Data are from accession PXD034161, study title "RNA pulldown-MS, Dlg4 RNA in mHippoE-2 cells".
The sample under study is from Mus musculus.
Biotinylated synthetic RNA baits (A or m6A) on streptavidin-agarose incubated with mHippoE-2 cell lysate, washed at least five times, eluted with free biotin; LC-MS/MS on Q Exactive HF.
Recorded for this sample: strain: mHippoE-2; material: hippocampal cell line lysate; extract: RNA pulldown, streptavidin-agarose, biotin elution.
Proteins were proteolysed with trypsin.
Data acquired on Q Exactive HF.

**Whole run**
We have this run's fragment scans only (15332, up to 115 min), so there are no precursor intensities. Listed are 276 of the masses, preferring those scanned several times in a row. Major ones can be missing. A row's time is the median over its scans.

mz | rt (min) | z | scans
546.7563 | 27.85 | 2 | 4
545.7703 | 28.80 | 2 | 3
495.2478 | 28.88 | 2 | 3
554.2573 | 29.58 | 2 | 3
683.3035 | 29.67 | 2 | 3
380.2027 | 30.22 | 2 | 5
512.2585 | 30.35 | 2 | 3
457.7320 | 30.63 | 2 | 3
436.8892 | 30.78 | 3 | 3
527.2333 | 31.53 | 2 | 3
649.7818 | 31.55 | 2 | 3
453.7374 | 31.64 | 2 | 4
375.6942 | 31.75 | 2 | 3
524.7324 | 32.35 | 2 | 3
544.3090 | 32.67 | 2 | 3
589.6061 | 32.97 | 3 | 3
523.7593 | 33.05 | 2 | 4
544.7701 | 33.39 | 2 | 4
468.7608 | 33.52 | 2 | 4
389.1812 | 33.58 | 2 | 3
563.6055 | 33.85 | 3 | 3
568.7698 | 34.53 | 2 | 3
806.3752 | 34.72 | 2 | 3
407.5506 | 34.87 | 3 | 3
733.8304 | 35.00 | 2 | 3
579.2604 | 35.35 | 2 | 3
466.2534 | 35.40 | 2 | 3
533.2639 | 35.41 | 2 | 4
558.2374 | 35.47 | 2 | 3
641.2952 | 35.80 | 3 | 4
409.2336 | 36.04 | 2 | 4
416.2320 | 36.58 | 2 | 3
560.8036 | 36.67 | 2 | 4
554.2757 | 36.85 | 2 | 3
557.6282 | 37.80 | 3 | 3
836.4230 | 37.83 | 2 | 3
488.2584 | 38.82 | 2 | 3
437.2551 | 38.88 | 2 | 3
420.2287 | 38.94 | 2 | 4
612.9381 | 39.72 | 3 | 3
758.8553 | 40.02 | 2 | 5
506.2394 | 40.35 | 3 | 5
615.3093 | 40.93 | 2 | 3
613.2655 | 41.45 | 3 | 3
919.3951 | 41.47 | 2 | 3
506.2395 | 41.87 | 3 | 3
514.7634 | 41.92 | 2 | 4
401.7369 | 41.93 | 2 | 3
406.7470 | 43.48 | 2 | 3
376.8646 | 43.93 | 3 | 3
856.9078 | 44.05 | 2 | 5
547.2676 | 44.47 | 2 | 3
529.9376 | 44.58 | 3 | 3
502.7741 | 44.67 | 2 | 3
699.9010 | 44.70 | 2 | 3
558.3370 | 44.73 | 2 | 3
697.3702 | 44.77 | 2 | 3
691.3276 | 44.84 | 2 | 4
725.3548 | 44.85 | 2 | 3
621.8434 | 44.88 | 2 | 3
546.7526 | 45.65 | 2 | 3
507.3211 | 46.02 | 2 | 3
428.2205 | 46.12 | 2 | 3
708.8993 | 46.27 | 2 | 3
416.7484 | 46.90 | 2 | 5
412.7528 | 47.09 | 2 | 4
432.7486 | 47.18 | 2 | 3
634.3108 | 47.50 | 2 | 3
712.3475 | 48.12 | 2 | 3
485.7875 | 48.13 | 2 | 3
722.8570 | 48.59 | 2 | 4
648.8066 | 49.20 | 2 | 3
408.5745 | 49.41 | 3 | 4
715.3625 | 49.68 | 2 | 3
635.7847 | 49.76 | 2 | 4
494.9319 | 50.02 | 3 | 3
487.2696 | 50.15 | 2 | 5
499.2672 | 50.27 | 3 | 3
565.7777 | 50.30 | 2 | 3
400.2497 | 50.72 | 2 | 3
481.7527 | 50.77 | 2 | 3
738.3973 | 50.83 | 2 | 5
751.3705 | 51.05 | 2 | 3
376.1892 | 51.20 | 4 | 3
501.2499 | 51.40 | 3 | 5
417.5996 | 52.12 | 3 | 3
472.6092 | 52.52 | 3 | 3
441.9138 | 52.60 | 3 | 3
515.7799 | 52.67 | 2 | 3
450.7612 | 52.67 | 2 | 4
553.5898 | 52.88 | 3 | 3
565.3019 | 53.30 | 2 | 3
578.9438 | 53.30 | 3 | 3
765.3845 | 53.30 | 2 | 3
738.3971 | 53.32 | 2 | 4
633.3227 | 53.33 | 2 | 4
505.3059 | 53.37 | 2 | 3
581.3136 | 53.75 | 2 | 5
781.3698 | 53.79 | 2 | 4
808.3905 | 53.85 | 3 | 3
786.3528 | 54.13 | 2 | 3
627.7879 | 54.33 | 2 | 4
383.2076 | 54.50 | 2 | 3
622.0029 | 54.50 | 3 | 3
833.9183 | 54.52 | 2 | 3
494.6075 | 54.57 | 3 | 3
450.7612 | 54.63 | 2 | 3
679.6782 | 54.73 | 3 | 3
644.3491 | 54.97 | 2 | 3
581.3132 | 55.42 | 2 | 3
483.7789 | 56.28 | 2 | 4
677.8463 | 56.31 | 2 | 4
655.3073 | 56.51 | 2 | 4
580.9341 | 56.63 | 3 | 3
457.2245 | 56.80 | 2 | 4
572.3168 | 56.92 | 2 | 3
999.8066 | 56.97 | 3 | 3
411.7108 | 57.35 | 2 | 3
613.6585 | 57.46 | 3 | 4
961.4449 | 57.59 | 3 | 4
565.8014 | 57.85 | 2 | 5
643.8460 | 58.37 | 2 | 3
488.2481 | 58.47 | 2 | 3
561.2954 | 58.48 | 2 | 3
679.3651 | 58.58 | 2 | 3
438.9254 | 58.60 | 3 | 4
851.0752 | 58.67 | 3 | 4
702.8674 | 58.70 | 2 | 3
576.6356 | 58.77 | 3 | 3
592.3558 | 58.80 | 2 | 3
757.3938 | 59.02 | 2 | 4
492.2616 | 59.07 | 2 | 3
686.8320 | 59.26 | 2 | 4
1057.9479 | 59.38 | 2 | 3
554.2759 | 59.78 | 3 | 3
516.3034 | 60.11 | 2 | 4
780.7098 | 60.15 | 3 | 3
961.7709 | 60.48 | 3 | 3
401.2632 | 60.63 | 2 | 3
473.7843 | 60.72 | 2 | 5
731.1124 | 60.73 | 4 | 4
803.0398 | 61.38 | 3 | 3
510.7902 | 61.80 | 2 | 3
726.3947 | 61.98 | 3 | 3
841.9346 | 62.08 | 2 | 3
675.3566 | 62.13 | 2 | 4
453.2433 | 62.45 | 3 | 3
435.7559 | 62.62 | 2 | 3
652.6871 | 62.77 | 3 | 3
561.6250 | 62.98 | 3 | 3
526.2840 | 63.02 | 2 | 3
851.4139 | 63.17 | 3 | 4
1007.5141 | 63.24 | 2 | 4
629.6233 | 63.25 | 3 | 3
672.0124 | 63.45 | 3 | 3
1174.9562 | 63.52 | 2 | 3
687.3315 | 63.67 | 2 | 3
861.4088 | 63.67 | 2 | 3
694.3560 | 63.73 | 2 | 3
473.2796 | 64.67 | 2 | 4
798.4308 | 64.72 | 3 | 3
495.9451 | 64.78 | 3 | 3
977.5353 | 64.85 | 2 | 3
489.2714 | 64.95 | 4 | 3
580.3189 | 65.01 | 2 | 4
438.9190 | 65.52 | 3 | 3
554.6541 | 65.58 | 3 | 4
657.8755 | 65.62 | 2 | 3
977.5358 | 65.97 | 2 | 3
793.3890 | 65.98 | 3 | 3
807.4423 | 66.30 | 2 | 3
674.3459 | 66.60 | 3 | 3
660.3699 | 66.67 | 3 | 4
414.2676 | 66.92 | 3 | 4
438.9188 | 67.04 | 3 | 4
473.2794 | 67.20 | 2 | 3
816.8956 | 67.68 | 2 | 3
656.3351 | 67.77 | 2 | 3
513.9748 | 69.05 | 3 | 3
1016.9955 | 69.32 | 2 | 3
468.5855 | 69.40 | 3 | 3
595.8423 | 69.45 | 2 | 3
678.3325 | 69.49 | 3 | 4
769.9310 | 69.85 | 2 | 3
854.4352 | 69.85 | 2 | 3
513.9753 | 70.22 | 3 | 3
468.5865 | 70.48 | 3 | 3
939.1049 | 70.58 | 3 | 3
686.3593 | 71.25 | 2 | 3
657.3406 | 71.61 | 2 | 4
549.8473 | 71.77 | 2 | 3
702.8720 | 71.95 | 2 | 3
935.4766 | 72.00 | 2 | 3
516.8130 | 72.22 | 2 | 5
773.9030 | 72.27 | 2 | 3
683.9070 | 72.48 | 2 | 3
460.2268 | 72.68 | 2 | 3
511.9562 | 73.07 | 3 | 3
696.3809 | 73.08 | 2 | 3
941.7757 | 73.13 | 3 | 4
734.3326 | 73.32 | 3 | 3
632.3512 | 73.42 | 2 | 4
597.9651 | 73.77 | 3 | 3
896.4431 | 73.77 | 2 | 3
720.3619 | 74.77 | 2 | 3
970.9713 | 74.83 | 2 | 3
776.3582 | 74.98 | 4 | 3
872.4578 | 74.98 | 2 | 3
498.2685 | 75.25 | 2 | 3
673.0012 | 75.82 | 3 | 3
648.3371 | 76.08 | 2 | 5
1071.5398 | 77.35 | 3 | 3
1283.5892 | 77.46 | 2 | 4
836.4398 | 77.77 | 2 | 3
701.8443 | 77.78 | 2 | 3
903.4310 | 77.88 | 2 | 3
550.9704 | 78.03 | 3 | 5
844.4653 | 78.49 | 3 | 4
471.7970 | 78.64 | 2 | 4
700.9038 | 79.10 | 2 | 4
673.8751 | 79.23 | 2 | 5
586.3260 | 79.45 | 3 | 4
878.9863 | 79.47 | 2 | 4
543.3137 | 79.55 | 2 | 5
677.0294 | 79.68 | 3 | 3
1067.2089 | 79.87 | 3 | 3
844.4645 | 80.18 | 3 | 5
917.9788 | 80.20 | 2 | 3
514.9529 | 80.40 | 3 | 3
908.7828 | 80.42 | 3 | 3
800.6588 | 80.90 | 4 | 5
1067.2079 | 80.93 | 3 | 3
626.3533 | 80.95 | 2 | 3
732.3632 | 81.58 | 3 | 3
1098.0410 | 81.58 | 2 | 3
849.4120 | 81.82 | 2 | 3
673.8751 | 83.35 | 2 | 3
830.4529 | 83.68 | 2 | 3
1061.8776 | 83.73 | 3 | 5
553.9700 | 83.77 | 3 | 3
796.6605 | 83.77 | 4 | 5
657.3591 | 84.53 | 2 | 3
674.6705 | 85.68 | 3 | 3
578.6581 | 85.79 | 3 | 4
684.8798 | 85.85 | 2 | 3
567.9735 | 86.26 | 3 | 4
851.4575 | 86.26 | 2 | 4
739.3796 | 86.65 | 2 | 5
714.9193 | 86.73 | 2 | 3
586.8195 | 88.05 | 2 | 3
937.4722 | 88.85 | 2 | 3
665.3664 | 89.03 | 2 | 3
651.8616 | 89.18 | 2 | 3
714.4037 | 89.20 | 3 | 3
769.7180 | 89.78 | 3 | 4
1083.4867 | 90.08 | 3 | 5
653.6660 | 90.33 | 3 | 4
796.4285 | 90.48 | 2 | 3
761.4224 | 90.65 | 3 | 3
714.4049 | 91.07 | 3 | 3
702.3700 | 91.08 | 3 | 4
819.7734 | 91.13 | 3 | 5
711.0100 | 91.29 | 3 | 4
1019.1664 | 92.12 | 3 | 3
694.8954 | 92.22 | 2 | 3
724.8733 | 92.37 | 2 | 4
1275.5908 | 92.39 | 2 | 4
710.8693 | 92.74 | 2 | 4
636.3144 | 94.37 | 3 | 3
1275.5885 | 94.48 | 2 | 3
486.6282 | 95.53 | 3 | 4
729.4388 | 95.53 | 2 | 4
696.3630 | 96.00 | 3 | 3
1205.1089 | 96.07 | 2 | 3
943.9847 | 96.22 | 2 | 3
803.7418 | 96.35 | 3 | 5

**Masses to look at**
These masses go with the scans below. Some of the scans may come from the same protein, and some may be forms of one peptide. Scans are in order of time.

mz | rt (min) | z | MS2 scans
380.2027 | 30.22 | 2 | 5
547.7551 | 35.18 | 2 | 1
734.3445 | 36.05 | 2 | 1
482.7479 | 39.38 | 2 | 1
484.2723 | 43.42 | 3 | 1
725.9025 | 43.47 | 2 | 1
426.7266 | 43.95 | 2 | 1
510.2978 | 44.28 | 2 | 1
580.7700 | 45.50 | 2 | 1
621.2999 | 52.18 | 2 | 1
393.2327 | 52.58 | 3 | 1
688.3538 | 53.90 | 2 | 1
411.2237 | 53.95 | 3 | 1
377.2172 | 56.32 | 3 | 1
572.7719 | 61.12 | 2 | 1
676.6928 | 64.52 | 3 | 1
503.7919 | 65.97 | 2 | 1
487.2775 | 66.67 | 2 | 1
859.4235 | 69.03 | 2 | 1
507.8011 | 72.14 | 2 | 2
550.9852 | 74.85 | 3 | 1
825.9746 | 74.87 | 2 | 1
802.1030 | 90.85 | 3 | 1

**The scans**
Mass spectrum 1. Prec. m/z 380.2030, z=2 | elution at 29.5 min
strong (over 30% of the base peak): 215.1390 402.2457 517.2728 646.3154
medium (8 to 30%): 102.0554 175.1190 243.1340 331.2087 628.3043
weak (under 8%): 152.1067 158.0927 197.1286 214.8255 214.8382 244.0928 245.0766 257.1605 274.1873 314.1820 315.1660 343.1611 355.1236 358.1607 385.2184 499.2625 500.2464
Marked peaks: 175.12 is y1 +R | 274.19 is y2 +V | 517.27 is y5 +GGE | 646.32 is y6 +E | 243.13 is b2 +LE | 158.09 is y1-NH3 | 257.16 is y2-NH3 | 385.22 is y3-H2O | 499.26 is y5-H2O | 500.25 is y5-NH3 | 628.30 is y6-H2O | 215.14 is a2 | 244.09 is internal-EGG | 343.16 is internal-GGEV | 102.06 is immonium E
Call: LEGGEVR (80%); else another sequence or form (20%)
Source protein: Coiled-coil domain containing 187 (Ccdc187, A0A2I3BPI0), if the peptide is right

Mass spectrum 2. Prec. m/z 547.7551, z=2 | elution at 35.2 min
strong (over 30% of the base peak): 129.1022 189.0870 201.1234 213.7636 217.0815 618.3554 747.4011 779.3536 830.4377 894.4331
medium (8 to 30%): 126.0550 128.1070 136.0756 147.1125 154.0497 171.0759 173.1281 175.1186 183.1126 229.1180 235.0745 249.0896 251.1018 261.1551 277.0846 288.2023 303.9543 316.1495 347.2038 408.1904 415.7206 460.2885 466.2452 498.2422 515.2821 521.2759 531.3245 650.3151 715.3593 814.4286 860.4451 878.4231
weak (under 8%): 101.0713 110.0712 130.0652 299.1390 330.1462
Marked peaks: 147.11 is y1 +K | 261.16 is y2 +N | 408.19 is y3 +M(+15.99) | 521.28 is y4 +L | 650.32 is y5 +E | 779.35 is y6 +E | 878.42 is y7 +V | 217.08 is b2 +SE | 316.15 is b3 +V | 129.10 is y1-H2O | 715.36 is y6-CH4SO | 814.43 is y7-CH4SO | 189.09 is a2
Call: SEVEELM(+15.99)NK (99%)
Source protein: Rho GTPase-activating protein 10 (Arhgap10, Q6Y5D8)
Apparently also in the isolation window: VTM(+15.99)ESALTAR [z=2] - 175.12 is y1 | 201.12 is b2 | 347.20 is y3 | 460.29 is y4 | 531.32 is y5 | 618.36 is y6 | 747.40 is y7 | 894.43 is y8

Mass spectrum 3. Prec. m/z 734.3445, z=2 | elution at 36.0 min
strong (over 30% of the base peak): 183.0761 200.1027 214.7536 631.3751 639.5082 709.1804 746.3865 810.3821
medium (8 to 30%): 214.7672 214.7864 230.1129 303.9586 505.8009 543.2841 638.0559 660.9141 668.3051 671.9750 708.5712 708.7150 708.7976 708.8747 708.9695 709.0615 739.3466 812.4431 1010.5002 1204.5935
Marked peaks: 668.31 is y5 | 739.35 is y6 +A | 810.38 is y7 +A | 1010.50 is y9 +TV | 200.10 is b2 +AQ | 746.39 is y7-CH4SO | 1204.59 is y11-CH4SO | 183.08 is b2-NH3
Call: AQEETVAAM(+15.99)M(+15.99)NIK (90%)
Source protein: Rho GTPase-activating protein 42 (Arhgap42, B2RQE8)

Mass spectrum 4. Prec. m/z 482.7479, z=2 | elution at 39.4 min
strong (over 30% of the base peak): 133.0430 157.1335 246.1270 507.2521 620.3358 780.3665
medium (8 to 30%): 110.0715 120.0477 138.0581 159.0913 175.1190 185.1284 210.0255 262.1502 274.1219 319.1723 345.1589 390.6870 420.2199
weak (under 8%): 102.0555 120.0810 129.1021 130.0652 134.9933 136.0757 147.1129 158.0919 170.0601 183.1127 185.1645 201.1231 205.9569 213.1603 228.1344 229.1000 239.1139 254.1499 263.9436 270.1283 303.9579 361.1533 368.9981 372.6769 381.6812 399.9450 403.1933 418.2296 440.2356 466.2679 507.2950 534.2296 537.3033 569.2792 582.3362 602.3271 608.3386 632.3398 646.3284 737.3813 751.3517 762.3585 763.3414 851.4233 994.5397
Marked peaks: 175.12 is y1 +R | 262.15 is y2 +S | 319.17 is y3 +G | 420.22 is y4 +T | 507.25 is y5 +S | 620.34 is y6 +L | 780.37 is y7 +C(+57.02) | 390.69 is y7++ | 185.13 is b2 +AI | 345.16 is b3 +C(+57.02) | 646.33 is b6 +LST | 158.09 is y1-NH3 | 403.19 is y4-NH3 | 602.33 is y6-H2O | 762.36 is y7-H2O | 763.34 is y7-NH3 | 381.68 is y7-H2O++ | 440.24 is b4-H2O | 157.13 is a2 | 183.11 is internal-LS-H2O | 201.12 is internal-LS | 246.13 is internal-IC(+57.02)-CO | 274.12 is internal-IC(+57.02) | 361.15 is internal-C(+57.02)LS | 133.04 is immonium C(cam)
Call: AIC(+57.02)LSTGSR (99%)
Source protein: Rho GTPase-activating protein 42 (Arhgap42, B2RQE8)

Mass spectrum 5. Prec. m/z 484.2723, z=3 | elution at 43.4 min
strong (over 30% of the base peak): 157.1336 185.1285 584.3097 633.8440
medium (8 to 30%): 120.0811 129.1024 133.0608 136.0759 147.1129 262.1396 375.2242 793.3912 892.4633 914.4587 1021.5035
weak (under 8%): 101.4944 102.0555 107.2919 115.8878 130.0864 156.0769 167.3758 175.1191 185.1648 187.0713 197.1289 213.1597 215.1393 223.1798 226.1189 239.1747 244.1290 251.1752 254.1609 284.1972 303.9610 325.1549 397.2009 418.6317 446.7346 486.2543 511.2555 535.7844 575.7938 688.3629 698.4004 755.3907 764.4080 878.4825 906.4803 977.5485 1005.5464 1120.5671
Marked peaks: 147.11 is y1 +K | 262.14 is y2 +D | 375.22 is y3 +L | 688.36 is y7 | 914.46 is y9 +PE | 535.78 is y10++ +R | 584.31 is y11++ +P | 633.84 is y12++ +V | 185.13 is b2 +AI | 284.20 is b3 +V | 129.10 is y1-H2O | 130.09 is y1-NH3 | 244.13 is y2-H2O | 486.25 is y4-NH3 | 575.79 is y11-NH3++ | 157.13 is a2 | 185.16 is internal-IV-CO | 187.07 is internal-EG | 197.13 is internal-VP | 213.16 is internal-IV | 254.16 is internal-PR | 102.06 is immonium E
Call: AIVPRPEGGAQLDK (99%)
Source protein: Rho GTPase-activating protein 10 (Arhgap10, Q6Y5D8)

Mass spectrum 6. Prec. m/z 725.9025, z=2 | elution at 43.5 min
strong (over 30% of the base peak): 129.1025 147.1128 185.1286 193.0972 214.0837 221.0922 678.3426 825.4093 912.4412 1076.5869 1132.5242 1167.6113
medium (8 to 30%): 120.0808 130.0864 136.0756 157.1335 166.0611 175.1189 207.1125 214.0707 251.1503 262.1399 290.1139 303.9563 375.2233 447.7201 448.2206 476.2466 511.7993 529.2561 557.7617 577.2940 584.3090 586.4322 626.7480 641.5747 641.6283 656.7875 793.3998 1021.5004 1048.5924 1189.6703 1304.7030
The same neutral mass as scan 5, at another charge and at about the same time. The peaks in common include scan 5's b2, y1, y2, y3 and y11++.
Marked peaks: 147.11 is y1 +K | 262.14 is y2 +D | 375.22 is y3 +L | 1167.61 is y11 | 584.31 is y11++ | 185.13 is b2 +AI | 1076.59 is b11 | 1189.67 is b12 +L | 1304.70 is b13 +D | 129.10 is y1-H2O | 130.09 is y1-NH3 | 157.13 is a2 | 1048.59 is a11
Call: AIVPRPEGGAQLDK (90%)
Source protein: Rho GTPase-activating protein 10 (Arhgap10, Q6Y5D8)

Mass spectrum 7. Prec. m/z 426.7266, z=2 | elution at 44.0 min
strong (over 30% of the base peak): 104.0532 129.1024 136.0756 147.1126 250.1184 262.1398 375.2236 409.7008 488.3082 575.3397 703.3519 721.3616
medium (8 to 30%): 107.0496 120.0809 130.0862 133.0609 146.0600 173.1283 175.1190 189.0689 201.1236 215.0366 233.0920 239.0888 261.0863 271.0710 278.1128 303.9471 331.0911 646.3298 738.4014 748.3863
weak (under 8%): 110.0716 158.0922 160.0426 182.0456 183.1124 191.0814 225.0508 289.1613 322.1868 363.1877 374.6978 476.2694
Marked peaks: 147.11 is y1 +K | 262.14 is y2 +D | 375.22 is y3 +I | 488.31 is y4 +L | 575.34 is y5 +S | 738.40 is y6 +Y | 278.11 is b2 +NY | 129.10 is y1-H2O | 130.09 is y1-NH3 | 261.09 is b2-NH3 | 250.12 is a2 | 173.13 is internal-SL-CO | 183.11 is internal-SL-H2O | 201.12 is internal-SL | 136.08 is immonium Y
Call: NYSLIDK (99%)
Source protein: Rho GTPase-activating protein 10 (Arhgap10, Q6Y5D8) (or a close relative)

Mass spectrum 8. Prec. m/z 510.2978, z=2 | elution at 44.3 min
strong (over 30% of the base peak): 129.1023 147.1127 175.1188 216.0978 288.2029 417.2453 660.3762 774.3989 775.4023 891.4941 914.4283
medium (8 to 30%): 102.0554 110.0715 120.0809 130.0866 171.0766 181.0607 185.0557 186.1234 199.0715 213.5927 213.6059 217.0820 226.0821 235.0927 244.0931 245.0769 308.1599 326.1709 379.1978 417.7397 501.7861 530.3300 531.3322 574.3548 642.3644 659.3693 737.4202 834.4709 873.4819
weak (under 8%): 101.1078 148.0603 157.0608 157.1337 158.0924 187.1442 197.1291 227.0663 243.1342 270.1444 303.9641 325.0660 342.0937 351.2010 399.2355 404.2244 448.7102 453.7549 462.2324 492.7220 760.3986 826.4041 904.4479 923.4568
Marked peaks: 147.11 is y1 +K | 574.35 is y6 | 737.42 is y7 +Y | 834.47 is y8 +P | 417.74 is y8++ | 891.49 is y9 +G | 186.12 is b2 +KG | 760.40 is b8 | 873.48 is b9 +L | 129.10 is y1-H2O | 130.09 is y1-NH3 | 101.11 is a1 | 501.79 is parent-NH3++
Call: KGPYGLSGLK (99%)
Source protein: Rho GTPase-activating protein 42 (Arhgap42, B2RQE8)
Apparently also in the isolation window: NEDELELR [z=2] - 175.12 is y1 | 244.09 is b2 | 288.20 is y2 | 417.25 is y3 | 530.33 is y4 | 659.37 is y5 | 774.40 is y6

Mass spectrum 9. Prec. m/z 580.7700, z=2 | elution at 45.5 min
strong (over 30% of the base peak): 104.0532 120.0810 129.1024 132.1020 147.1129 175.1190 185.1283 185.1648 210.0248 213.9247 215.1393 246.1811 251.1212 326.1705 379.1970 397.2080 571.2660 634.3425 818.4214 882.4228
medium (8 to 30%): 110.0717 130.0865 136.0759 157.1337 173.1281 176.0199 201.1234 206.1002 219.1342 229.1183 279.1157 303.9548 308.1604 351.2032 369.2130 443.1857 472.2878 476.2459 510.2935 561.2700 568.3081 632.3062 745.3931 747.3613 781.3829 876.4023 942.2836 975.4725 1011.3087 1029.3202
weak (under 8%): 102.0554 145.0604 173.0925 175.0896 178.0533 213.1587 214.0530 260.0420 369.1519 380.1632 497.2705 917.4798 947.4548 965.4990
Marked peaks: 147.11 is y1 +K | 246.18 is y2 +V | 634.34 is y6 | 781.38 is y7 +M(+15.99) | 882.42 is y8 +T | 279.12 is b2 +MF | 380.16 is b3 +T | 129.10 is y1-H2O | 130.09 is y1-NH3 | 818.42 is y8-CH4SO | 965.50 is y9-CH4SO | 251.12 is a2 | 104.05 is immonium M | 120.08 is immonium F
Call: MFTM(+15.99)SVSDVK (99%)
Source protein: Rho GTPase-activating protein 42 (Arhgap42, B2RQE8)
Apparently also in the isolation window: ALVEAAEEATR [z=2] - 175.12 is y1 | 185.13 is b2 | 476.25 is y4 | 747.36 is y7 | 876.40 is y8 | 975.47 is y9

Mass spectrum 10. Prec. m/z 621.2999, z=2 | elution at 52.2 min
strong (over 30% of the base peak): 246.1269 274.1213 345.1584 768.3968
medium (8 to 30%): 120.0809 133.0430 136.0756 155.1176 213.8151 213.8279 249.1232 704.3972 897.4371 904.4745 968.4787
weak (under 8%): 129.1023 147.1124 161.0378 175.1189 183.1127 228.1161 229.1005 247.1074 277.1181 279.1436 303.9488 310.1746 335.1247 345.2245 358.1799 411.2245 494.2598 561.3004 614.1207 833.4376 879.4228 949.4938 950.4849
Marked peaks: 147.11 is y1 +K | 310.17 is y2 +Y | 411.22 is y3 +T | 768.40 is y6 +PLM(+15.99) | 897.44 is y7 +E | 968.48 is y8 +A | 274.12 is b2 +C(+57.02)L | 345.16 is b3 +A | 129.10 is y1-H2O | 494.26 is y4-CH4SO | 704.40 is y6-CH4SO | 833.44 is y7-CH4SO | 879.42 is y7-H2O | 904.47 is y8-CH4SO | 133.04 is a1 | 246.13 is a2 | 358.18 is internal-PLM(+15.99) | 136.08 is immonium Y
Call: C(+57.02)LAEPLM(+15.99)TYK (99%)
Source protein: Rho GTPase-activating protein 42 (Arhgap42, B2RQE8)

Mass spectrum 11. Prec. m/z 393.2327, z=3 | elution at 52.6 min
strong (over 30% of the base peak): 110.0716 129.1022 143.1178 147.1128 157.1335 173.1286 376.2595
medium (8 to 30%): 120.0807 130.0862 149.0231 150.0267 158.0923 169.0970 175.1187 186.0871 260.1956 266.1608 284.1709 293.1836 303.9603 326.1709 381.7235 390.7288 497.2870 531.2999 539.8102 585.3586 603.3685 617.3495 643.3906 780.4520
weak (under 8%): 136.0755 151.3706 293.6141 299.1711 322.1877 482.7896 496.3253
Marked peaks: 147.11 is y1 +K | 284.17 is y2 +H | 496.33 is y4 +LV | 643.39 is y5 +F | 780.45 is y6 +H | 390.73 is y6++ | 482.79 is y8++ +AI | 539.81 is y9++ +N | 129.10 is y1-H2O | 130.09 is y1-NH3 | 266.16 is y2-H2O | 531.30 is y9-NH3++ | 299.17 is internal-NAI | 322.19 is internal-AIH | 497.29 is internal-HFLV | 110.07 is immonium H | 120.08 is immonium F
Call: VNAIHFLVHK (99%)
Source protein: Rho GTPase-activating protein 10 (Arhgap10, Q6Y5D8)

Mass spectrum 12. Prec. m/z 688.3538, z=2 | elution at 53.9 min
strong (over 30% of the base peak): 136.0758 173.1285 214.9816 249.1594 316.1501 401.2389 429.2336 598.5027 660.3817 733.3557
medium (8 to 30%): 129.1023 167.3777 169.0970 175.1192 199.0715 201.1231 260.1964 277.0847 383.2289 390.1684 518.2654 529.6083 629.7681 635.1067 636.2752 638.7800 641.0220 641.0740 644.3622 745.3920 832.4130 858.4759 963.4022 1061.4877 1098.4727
Marked peaks: 175.12 is y1 +R | 518.27 is y4 +QNT | 745.39 is y6 +NI | 858.48 is y7 +I | 277.08 is b2 +M(+15.99)E | 390.17 is b3 +L
Call: M(+15.99)ELQINIQNTR (90%)
Source protein: Rho GTPase-activating protein 10 (Arhgap10, Q6Y5D8)

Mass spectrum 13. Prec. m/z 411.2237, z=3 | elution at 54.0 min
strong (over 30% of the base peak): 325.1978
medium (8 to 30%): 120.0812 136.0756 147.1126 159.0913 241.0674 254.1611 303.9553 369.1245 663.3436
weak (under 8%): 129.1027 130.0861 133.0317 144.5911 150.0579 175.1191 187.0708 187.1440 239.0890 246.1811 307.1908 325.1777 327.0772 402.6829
Marked peaks: 147.11 is y1 +K | 246.18 is y2 +V | 663.34 is y6 | 254.16 is b2 +RP | 325.20 is b3 +A | 129.10 is y1-H2O | 130.09 is y1-NH3 | 307.19 is b3-H2O | 120.08 is immonium F | 159.09 is immonium W
Call: RPAPFGSSWVK (99%)
Source protein: Rho GTPase-activating protein 10 (Arhgap10, Q6Y5D8)

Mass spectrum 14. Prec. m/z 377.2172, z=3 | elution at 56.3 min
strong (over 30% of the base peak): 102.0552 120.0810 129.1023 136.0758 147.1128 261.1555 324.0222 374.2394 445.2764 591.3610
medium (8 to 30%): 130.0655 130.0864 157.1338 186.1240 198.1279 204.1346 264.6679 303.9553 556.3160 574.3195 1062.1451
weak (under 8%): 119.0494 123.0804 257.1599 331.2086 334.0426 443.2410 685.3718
Marked peaks: 147.11 is y1 +K | 204.13 is y2 +G | 261.16 is y3 +G | 374.24 is y4 +L | 445.28 is y5 +A | 574.32 is y6 +E | 257.16 is b2 +KQ | 443.24 is b3 +W | 685.37 is b5 +LE | 129.10 is y1-H2O | 130.09 is y1-NH3 | 186.12 is y2-H2O | 120.08 is b2-H2O++ | 102.06 is immonium E
Call: KQWLEALGGK (99%)
Source protein: Rho GTPase-activating protein 10 (Arhgap10, Q6Y5D8)

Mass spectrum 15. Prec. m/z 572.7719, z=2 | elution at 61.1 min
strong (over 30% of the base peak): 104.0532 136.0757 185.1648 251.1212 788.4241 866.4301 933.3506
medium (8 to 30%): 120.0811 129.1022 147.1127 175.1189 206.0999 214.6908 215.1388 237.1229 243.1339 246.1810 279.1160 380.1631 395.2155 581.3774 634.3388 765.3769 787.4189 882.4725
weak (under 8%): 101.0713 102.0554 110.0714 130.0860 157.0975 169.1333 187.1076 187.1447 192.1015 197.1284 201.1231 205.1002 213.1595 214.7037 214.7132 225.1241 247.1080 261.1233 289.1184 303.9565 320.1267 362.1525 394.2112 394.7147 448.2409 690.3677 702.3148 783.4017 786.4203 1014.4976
Compared with scan 9, this peptide measures about 16.00 Da lighter. Shared peaks include scan 9's b2, b3, y1, y2 and y6. Shifted by that mass: that scan's y7 to 765.38, y8 to 866.43.
Marked peaks: 147.11 is y1 +K | 246.18 is y2 +V | 448.24 is y4 +SD | 634.34 is y6 +SV | 765.38 is y7 +M | 866.43 is y8 +T | 279.12 is b2 +MF | 380.16 is b3 +T | 129.10 is y1-H2O | 130.09 is y1-NH3 | 362.15 is b3-H2O | 251.12 is a2 | 187.11 is internal-SV | 320.13 is internal-TMS | 104.05 is immonium M | 120.08 is immonium F
Call: MFTMSVSDVK (99%)
Source protein: Rho GTPase-activating protein 42 (Arhgap42, B2RQE8)

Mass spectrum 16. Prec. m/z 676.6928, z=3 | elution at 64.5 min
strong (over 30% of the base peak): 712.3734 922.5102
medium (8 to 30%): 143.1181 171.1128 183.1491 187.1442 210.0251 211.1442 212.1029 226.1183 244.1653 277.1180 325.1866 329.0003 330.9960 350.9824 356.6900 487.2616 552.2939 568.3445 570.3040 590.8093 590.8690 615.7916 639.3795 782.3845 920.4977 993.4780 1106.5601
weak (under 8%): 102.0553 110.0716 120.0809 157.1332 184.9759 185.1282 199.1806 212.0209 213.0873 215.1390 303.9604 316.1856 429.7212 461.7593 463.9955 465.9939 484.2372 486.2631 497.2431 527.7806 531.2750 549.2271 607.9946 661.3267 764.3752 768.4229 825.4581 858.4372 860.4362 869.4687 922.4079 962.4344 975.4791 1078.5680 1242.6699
Marked peaks: 487.26 is y4 | 712.37 is y6 +PQ | 356.69 is y6++ | 825.46 is y7 +L | 922.51 is y8 +P | 461.76 is y8++ | 570.30 is b5 | 782.38 is b7 +PD | 993.48 is b9 +PN | 497.24 is b9++ | 1106.56 is b10 +I | 552.29 is b5-H2O | 764.38 is b7-H2O | 1078.57 is a10 | 183.15 is internal-IP-CO | 211.14 is internal-IP | 212.10 is internal-PN | 213.09 is internal-PD | 226.12 is internal-PQ | 325.19 is internal-PNI | 110.07 is immonium H | 120.08 is immonium F
Call: IFHTAPDPNIPLPQPQSR (90%)
Source protein: Rho GTPase-activating protein 42 (Arhgap42, B2RQE8)

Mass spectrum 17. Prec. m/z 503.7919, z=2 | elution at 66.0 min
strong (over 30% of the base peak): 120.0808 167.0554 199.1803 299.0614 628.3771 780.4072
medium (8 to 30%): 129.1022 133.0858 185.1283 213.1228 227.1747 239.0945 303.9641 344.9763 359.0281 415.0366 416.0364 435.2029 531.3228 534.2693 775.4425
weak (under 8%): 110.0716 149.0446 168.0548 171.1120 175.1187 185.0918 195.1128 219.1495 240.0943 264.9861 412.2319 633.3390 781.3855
Marked peaks: 435.20 is y3 +C(+57.02)QK | 534.27 is y4 +V | 633.34 is y5 +V | 780.41 is y6 +F | 227.17 is b2 +LL | 129.10 is y1-H2O | 199.18 is a2 | 120.08 is immonium F
Call: LLFVVC(+57.02)QK (98%)
Source protein: Kinetochore-associated protein 1 (Kntc1, Q8C3Y4)

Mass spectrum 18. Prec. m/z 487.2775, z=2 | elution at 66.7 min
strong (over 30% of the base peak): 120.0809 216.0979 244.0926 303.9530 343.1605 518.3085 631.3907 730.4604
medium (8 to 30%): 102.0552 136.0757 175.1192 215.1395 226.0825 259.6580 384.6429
Marked peaks: 175.12 is y1 +R | 518.31 is y4 +PFV | 259.66 is y4++ | 631.39 is y5 +I | 730.46 is y6 +V | 244.09 is b2 +NE | 343.16 is b3 +V | 226.08 is b2-H2O | 216.10 is a2 | 102.06 is immonium E | 120.08 is immonium F
Call: NEVIPFVR (99%)
Source protein: Kinetochore-associated protein 1 (Kntc1, Q8C3Y4)

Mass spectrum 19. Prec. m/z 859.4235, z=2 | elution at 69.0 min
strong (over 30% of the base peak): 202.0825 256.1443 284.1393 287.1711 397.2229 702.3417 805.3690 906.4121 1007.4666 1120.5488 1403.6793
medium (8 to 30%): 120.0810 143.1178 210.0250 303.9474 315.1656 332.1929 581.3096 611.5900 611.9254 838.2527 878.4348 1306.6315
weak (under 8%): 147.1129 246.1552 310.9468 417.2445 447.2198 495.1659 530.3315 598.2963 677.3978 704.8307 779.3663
Marked peaks: 147.11 is y1 +K | 332.19 is y3 +GQ | 447.22 is y4 +N(+0.98) | 805.37 is y8 | 906.41 is y9 +T | 1007.47 is y10 +T | 1120.55 is y11 +I | 1306.63 is y12 +W | 1403.68 is y13 +P | 702.34 is y13++ | 202.08 is b3 +SGG | 315.17 is b4 +I | 598.30 is b6 +PW | 287.17 is a4 | 256.14 is internal-PW-CO | 284.14 is internal-PW | 397.22 is internal-IPW
Call: SGGIPWITTPSSSN(+0.98)GQK (98%)
Source protein: Rho GTPase-activating protein 42 (Arhgap42, B2RQE8)

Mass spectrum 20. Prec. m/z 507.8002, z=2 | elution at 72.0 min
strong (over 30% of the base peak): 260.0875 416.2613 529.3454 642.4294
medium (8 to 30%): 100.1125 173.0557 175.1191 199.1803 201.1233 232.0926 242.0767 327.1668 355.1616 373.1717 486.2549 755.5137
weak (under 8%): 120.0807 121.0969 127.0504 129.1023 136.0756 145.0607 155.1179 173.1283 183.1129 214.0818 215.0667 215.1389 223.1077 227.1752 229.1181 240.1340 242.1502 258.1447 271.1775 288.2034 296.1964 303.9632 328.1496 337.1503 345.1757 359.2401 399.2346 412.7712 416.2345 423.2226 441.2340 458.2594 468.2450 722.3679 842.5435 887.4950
Marked peaks: 175.12 is y1 +R | 288.20 is y2 +L | 359.24 is y3 +A | 416.26 is y4 +G | 529.35 is y5 +I | 642.43 is y6 +L | 755.51 is y7 +L | 842.54 is y8 +S | 173.06 is b2 +DG | 260.09 is b3 +S | 373.17 is b4 +L | 486.25 is b5 +L | 271.18 is y2-NH3 | 399.23 is y4-NH3 | 412.77 is y8-H2O++ | 242.08 is b3-H2O | 355.16 is b4-H2O | 468.25 is b5-H2O | 145.06 is a2 | 232.09 is a3 | 345.18 is a4 | 458.26 is a5 | 173.13 is internal-SL-CO | 183.11 is internal-SL-H2O | 199.18 is internal-LL-CO | 201.12 is internal-SL | 227.18 is internal-LL | 240.13 is internal-GSL-H2O | 242.15 is internal-IGA | 258.14 is internal-GSL
Call: DGSLLIGALR (99%)
Source protein: Rho GTPase-activating protein 42 (Arhgap42, B2RQE8)

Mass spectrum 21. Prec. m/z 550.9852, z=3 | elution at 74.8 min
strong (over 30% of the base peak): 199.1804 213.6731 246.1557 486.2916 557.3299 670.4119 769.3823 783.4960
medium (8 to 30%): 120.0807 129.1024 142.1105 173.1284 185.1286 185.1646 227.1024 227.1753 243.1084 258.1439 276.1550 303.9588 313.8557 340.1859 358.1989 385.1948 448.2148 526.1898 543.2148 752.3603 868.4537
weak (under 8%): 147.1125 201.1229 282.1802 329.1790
Marked peaks: 147.11 is y1 +K | 276.16 is y2 +E | 486.29 is y4 +PL | 557.33 is y5 +A | 670.41 is y6 +I | 783.50 is y7 +L | 227.18 is b2 +LI | 769.38 is b7 | 868.45 is b8 +V | 129.10 is y1-H2O | 258.14 is y2-H2O | 752.36 is b7-NH3 | 199.18 is a2 | 185.13 is internal-IA | 243.11 is internal-QN | 282.18 is internal-IAP | 340.19 is internal-PLE
Call: LIQNANDVLIAPLEK (99%)
Source protein: Rho GTPase-activating protein 42 (Arhgap42, B2RQE8)

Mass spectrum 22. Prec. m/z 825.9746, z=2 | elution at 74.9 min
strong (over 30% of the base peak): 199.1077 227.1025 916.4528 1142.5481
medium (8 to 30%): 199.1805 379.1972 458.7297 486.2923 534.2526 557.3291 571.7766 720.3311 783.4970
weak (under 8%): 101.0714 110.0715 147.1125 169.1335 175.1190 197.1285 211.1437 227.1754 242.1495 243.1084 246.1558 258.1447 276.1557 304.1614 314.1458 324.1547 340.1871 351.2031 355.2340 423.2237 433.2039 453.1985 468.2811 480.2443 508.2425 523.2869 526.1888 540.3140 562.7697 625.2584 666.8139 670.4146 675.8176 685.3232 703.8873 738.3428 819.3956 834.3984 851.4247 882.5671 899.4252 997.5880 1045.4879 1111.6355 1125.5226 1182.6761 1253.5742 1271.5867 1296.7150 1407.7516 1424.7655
Same neutral mass as scan 21, at another charge and at about the same time. Recurring here: scan 21's b2, y1, y2, y4, y5, y6 and y7.
Marked peaks: 147.11 is y1 +K | 276.16 is y2 +E | 486.29 is y4 +PL | 557.33 is y5 +A | 670.41 is y6 +I | 783.50 is y7 +L | 882.57 is y8 +V | 997.59 is y9 +D | 1111.64 is y10 +N | 1182.68 is y11 +A | 1296.72 is y12 +N | 1424.77 is y13 +Q | 227.18 is b2 +LI | 355.23 is b3 +Q | 540.31 is b5 +NA | 258.14 is y2-H2O | 468.28 is y4-H2O | 1407.75 is y13-NH3 | 703.89 is y13-H2O++ | 523.29 is b5-NH3 | 851.42 is b8-NH3 | 199.18 is a2 | 314.15 is internal-QNA | 340.19 is internal-PLE | 101.07 is immonium Q
Call: LIQNANDVLIAPLEK (99%)
Source protein: Rho GTPase-activating protein 42 (Arhgap42, B2RQE8)

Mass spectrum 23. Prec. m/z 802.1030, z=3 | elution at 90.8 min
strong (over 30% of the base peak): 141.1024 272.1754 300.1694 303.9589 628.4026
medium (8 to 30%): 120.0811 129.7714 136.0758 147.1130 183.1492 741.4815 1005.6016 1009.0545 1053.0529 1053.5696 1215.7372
Marked peaks: 147.11 is y1 +K | 628.40 is y6 | 741.48 is y7 +L | 1005.60 is y9 +YT | 1215.74 is y11 +PI | 1053.05 is y19++ | 300.17 is b2 +LW | 272.18 is a2 | 136.08 is immonium Y
Call: LWLEAM(+15.99)DGKEPIYTLPAIISK (90%)
Source protein: Rho GTPase-activating protein 42 (Arhgap42, B2RQE8)

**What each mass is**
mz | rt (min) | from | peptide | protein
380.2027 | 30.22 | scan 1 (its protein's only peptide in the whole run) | LEGGEVR (uncertain) | Ccdc187, if the peptide is right (rests on one peptide)
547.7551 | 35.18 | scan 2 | SEVEELM(+15.99)NK | Arhgap10
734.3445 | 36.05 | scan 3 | AQEETVAAM(+15.99)M(+15.99)NIK | Arhgap42
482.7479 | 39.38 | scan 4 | AIC(+57.02)LSTGSR | Arhgap42
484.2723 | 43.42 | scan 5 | AIVPRPEGGAQLDK | Arhgap10
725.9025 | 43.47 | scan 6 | AIVPRPEGGAQLDK | Arhgap10
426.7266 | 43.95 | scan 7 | NYSLIDK | Arhgap10 (or a close relative)
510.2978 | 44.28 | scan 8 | KGPYGLSGLK | Arhgap42
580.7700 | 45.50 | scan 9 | MFTM(+15.99)SVSDVK | Arhgap42
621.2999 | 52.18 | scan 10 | C(+57.02)LAEPLM(+15.99)TYK | Arhgap42
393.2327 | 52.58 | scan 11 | VNAIHFLVHK | Arhgap10
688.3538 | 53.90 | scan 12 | M(+15.99)ELQINIQNTR | Arhgap10
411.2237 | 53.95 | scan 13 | RPAPFGSSWVK | Arhgap10
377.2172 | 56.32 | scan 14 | KQWLEALGGK | Arhgap10
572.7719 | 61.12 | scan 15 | MFTMSVSDVK | Arhgap42
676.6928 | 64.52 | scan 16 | IFHTAPDPNIPLPQPQSR | Arhgap42
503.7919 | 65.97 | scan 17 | LLFVVC(+57.02)QK | Kntc1
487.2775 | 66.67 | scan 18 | NEVIPFVR | Kntc1
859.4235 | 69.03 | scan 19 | SGGIPWITTPSSSN(+0.98)GQK | Arhgap42
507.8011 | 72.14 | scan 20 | DGSLLIGALR | Arhgap42
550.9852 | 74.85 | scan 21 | LIQNANDVLIAPLEK | Arhgap42
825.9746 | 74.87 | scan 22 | LIQNANDVLIAPLEK | Arhgap42
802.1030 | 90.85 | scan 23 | LWLEAM(+15.99)DGKEPIYTLPAIISK | Arhgap42

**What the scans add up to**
- Scans 2, 5, 6, 7, 11, 12, 13 and 14: 7 peptides of Rho GTPase-activating protein 10 (Arhgap10, Q6Y5D8). These scans cover residues 141-147, 226-236, 244-252, 278-288, 361-370, 380-393 and 492-501 of its 786 residues. 1 of the peptides could also come from a close relative.
- Scans 3, 4, 8, 9, 10, 15, 16, 19, 20, 21, 22 and 23: 10 peptides of Rho GTPase-activating protein 42 (Arhgap42, B2RQE8). These scans cover residues 42-51, 104-118, 263-272, 330-350, 429-438, 509-521, 537-554, 562-570, 625-641 and 688-697 of its 841 residues.
- Scans 17 and 18: 2 peptides of Kinetochore-associated protein 1 (Kntc1, Q8C3Y4). These scans cover residues 607-614 and 1102-1109 of its 2207 residues.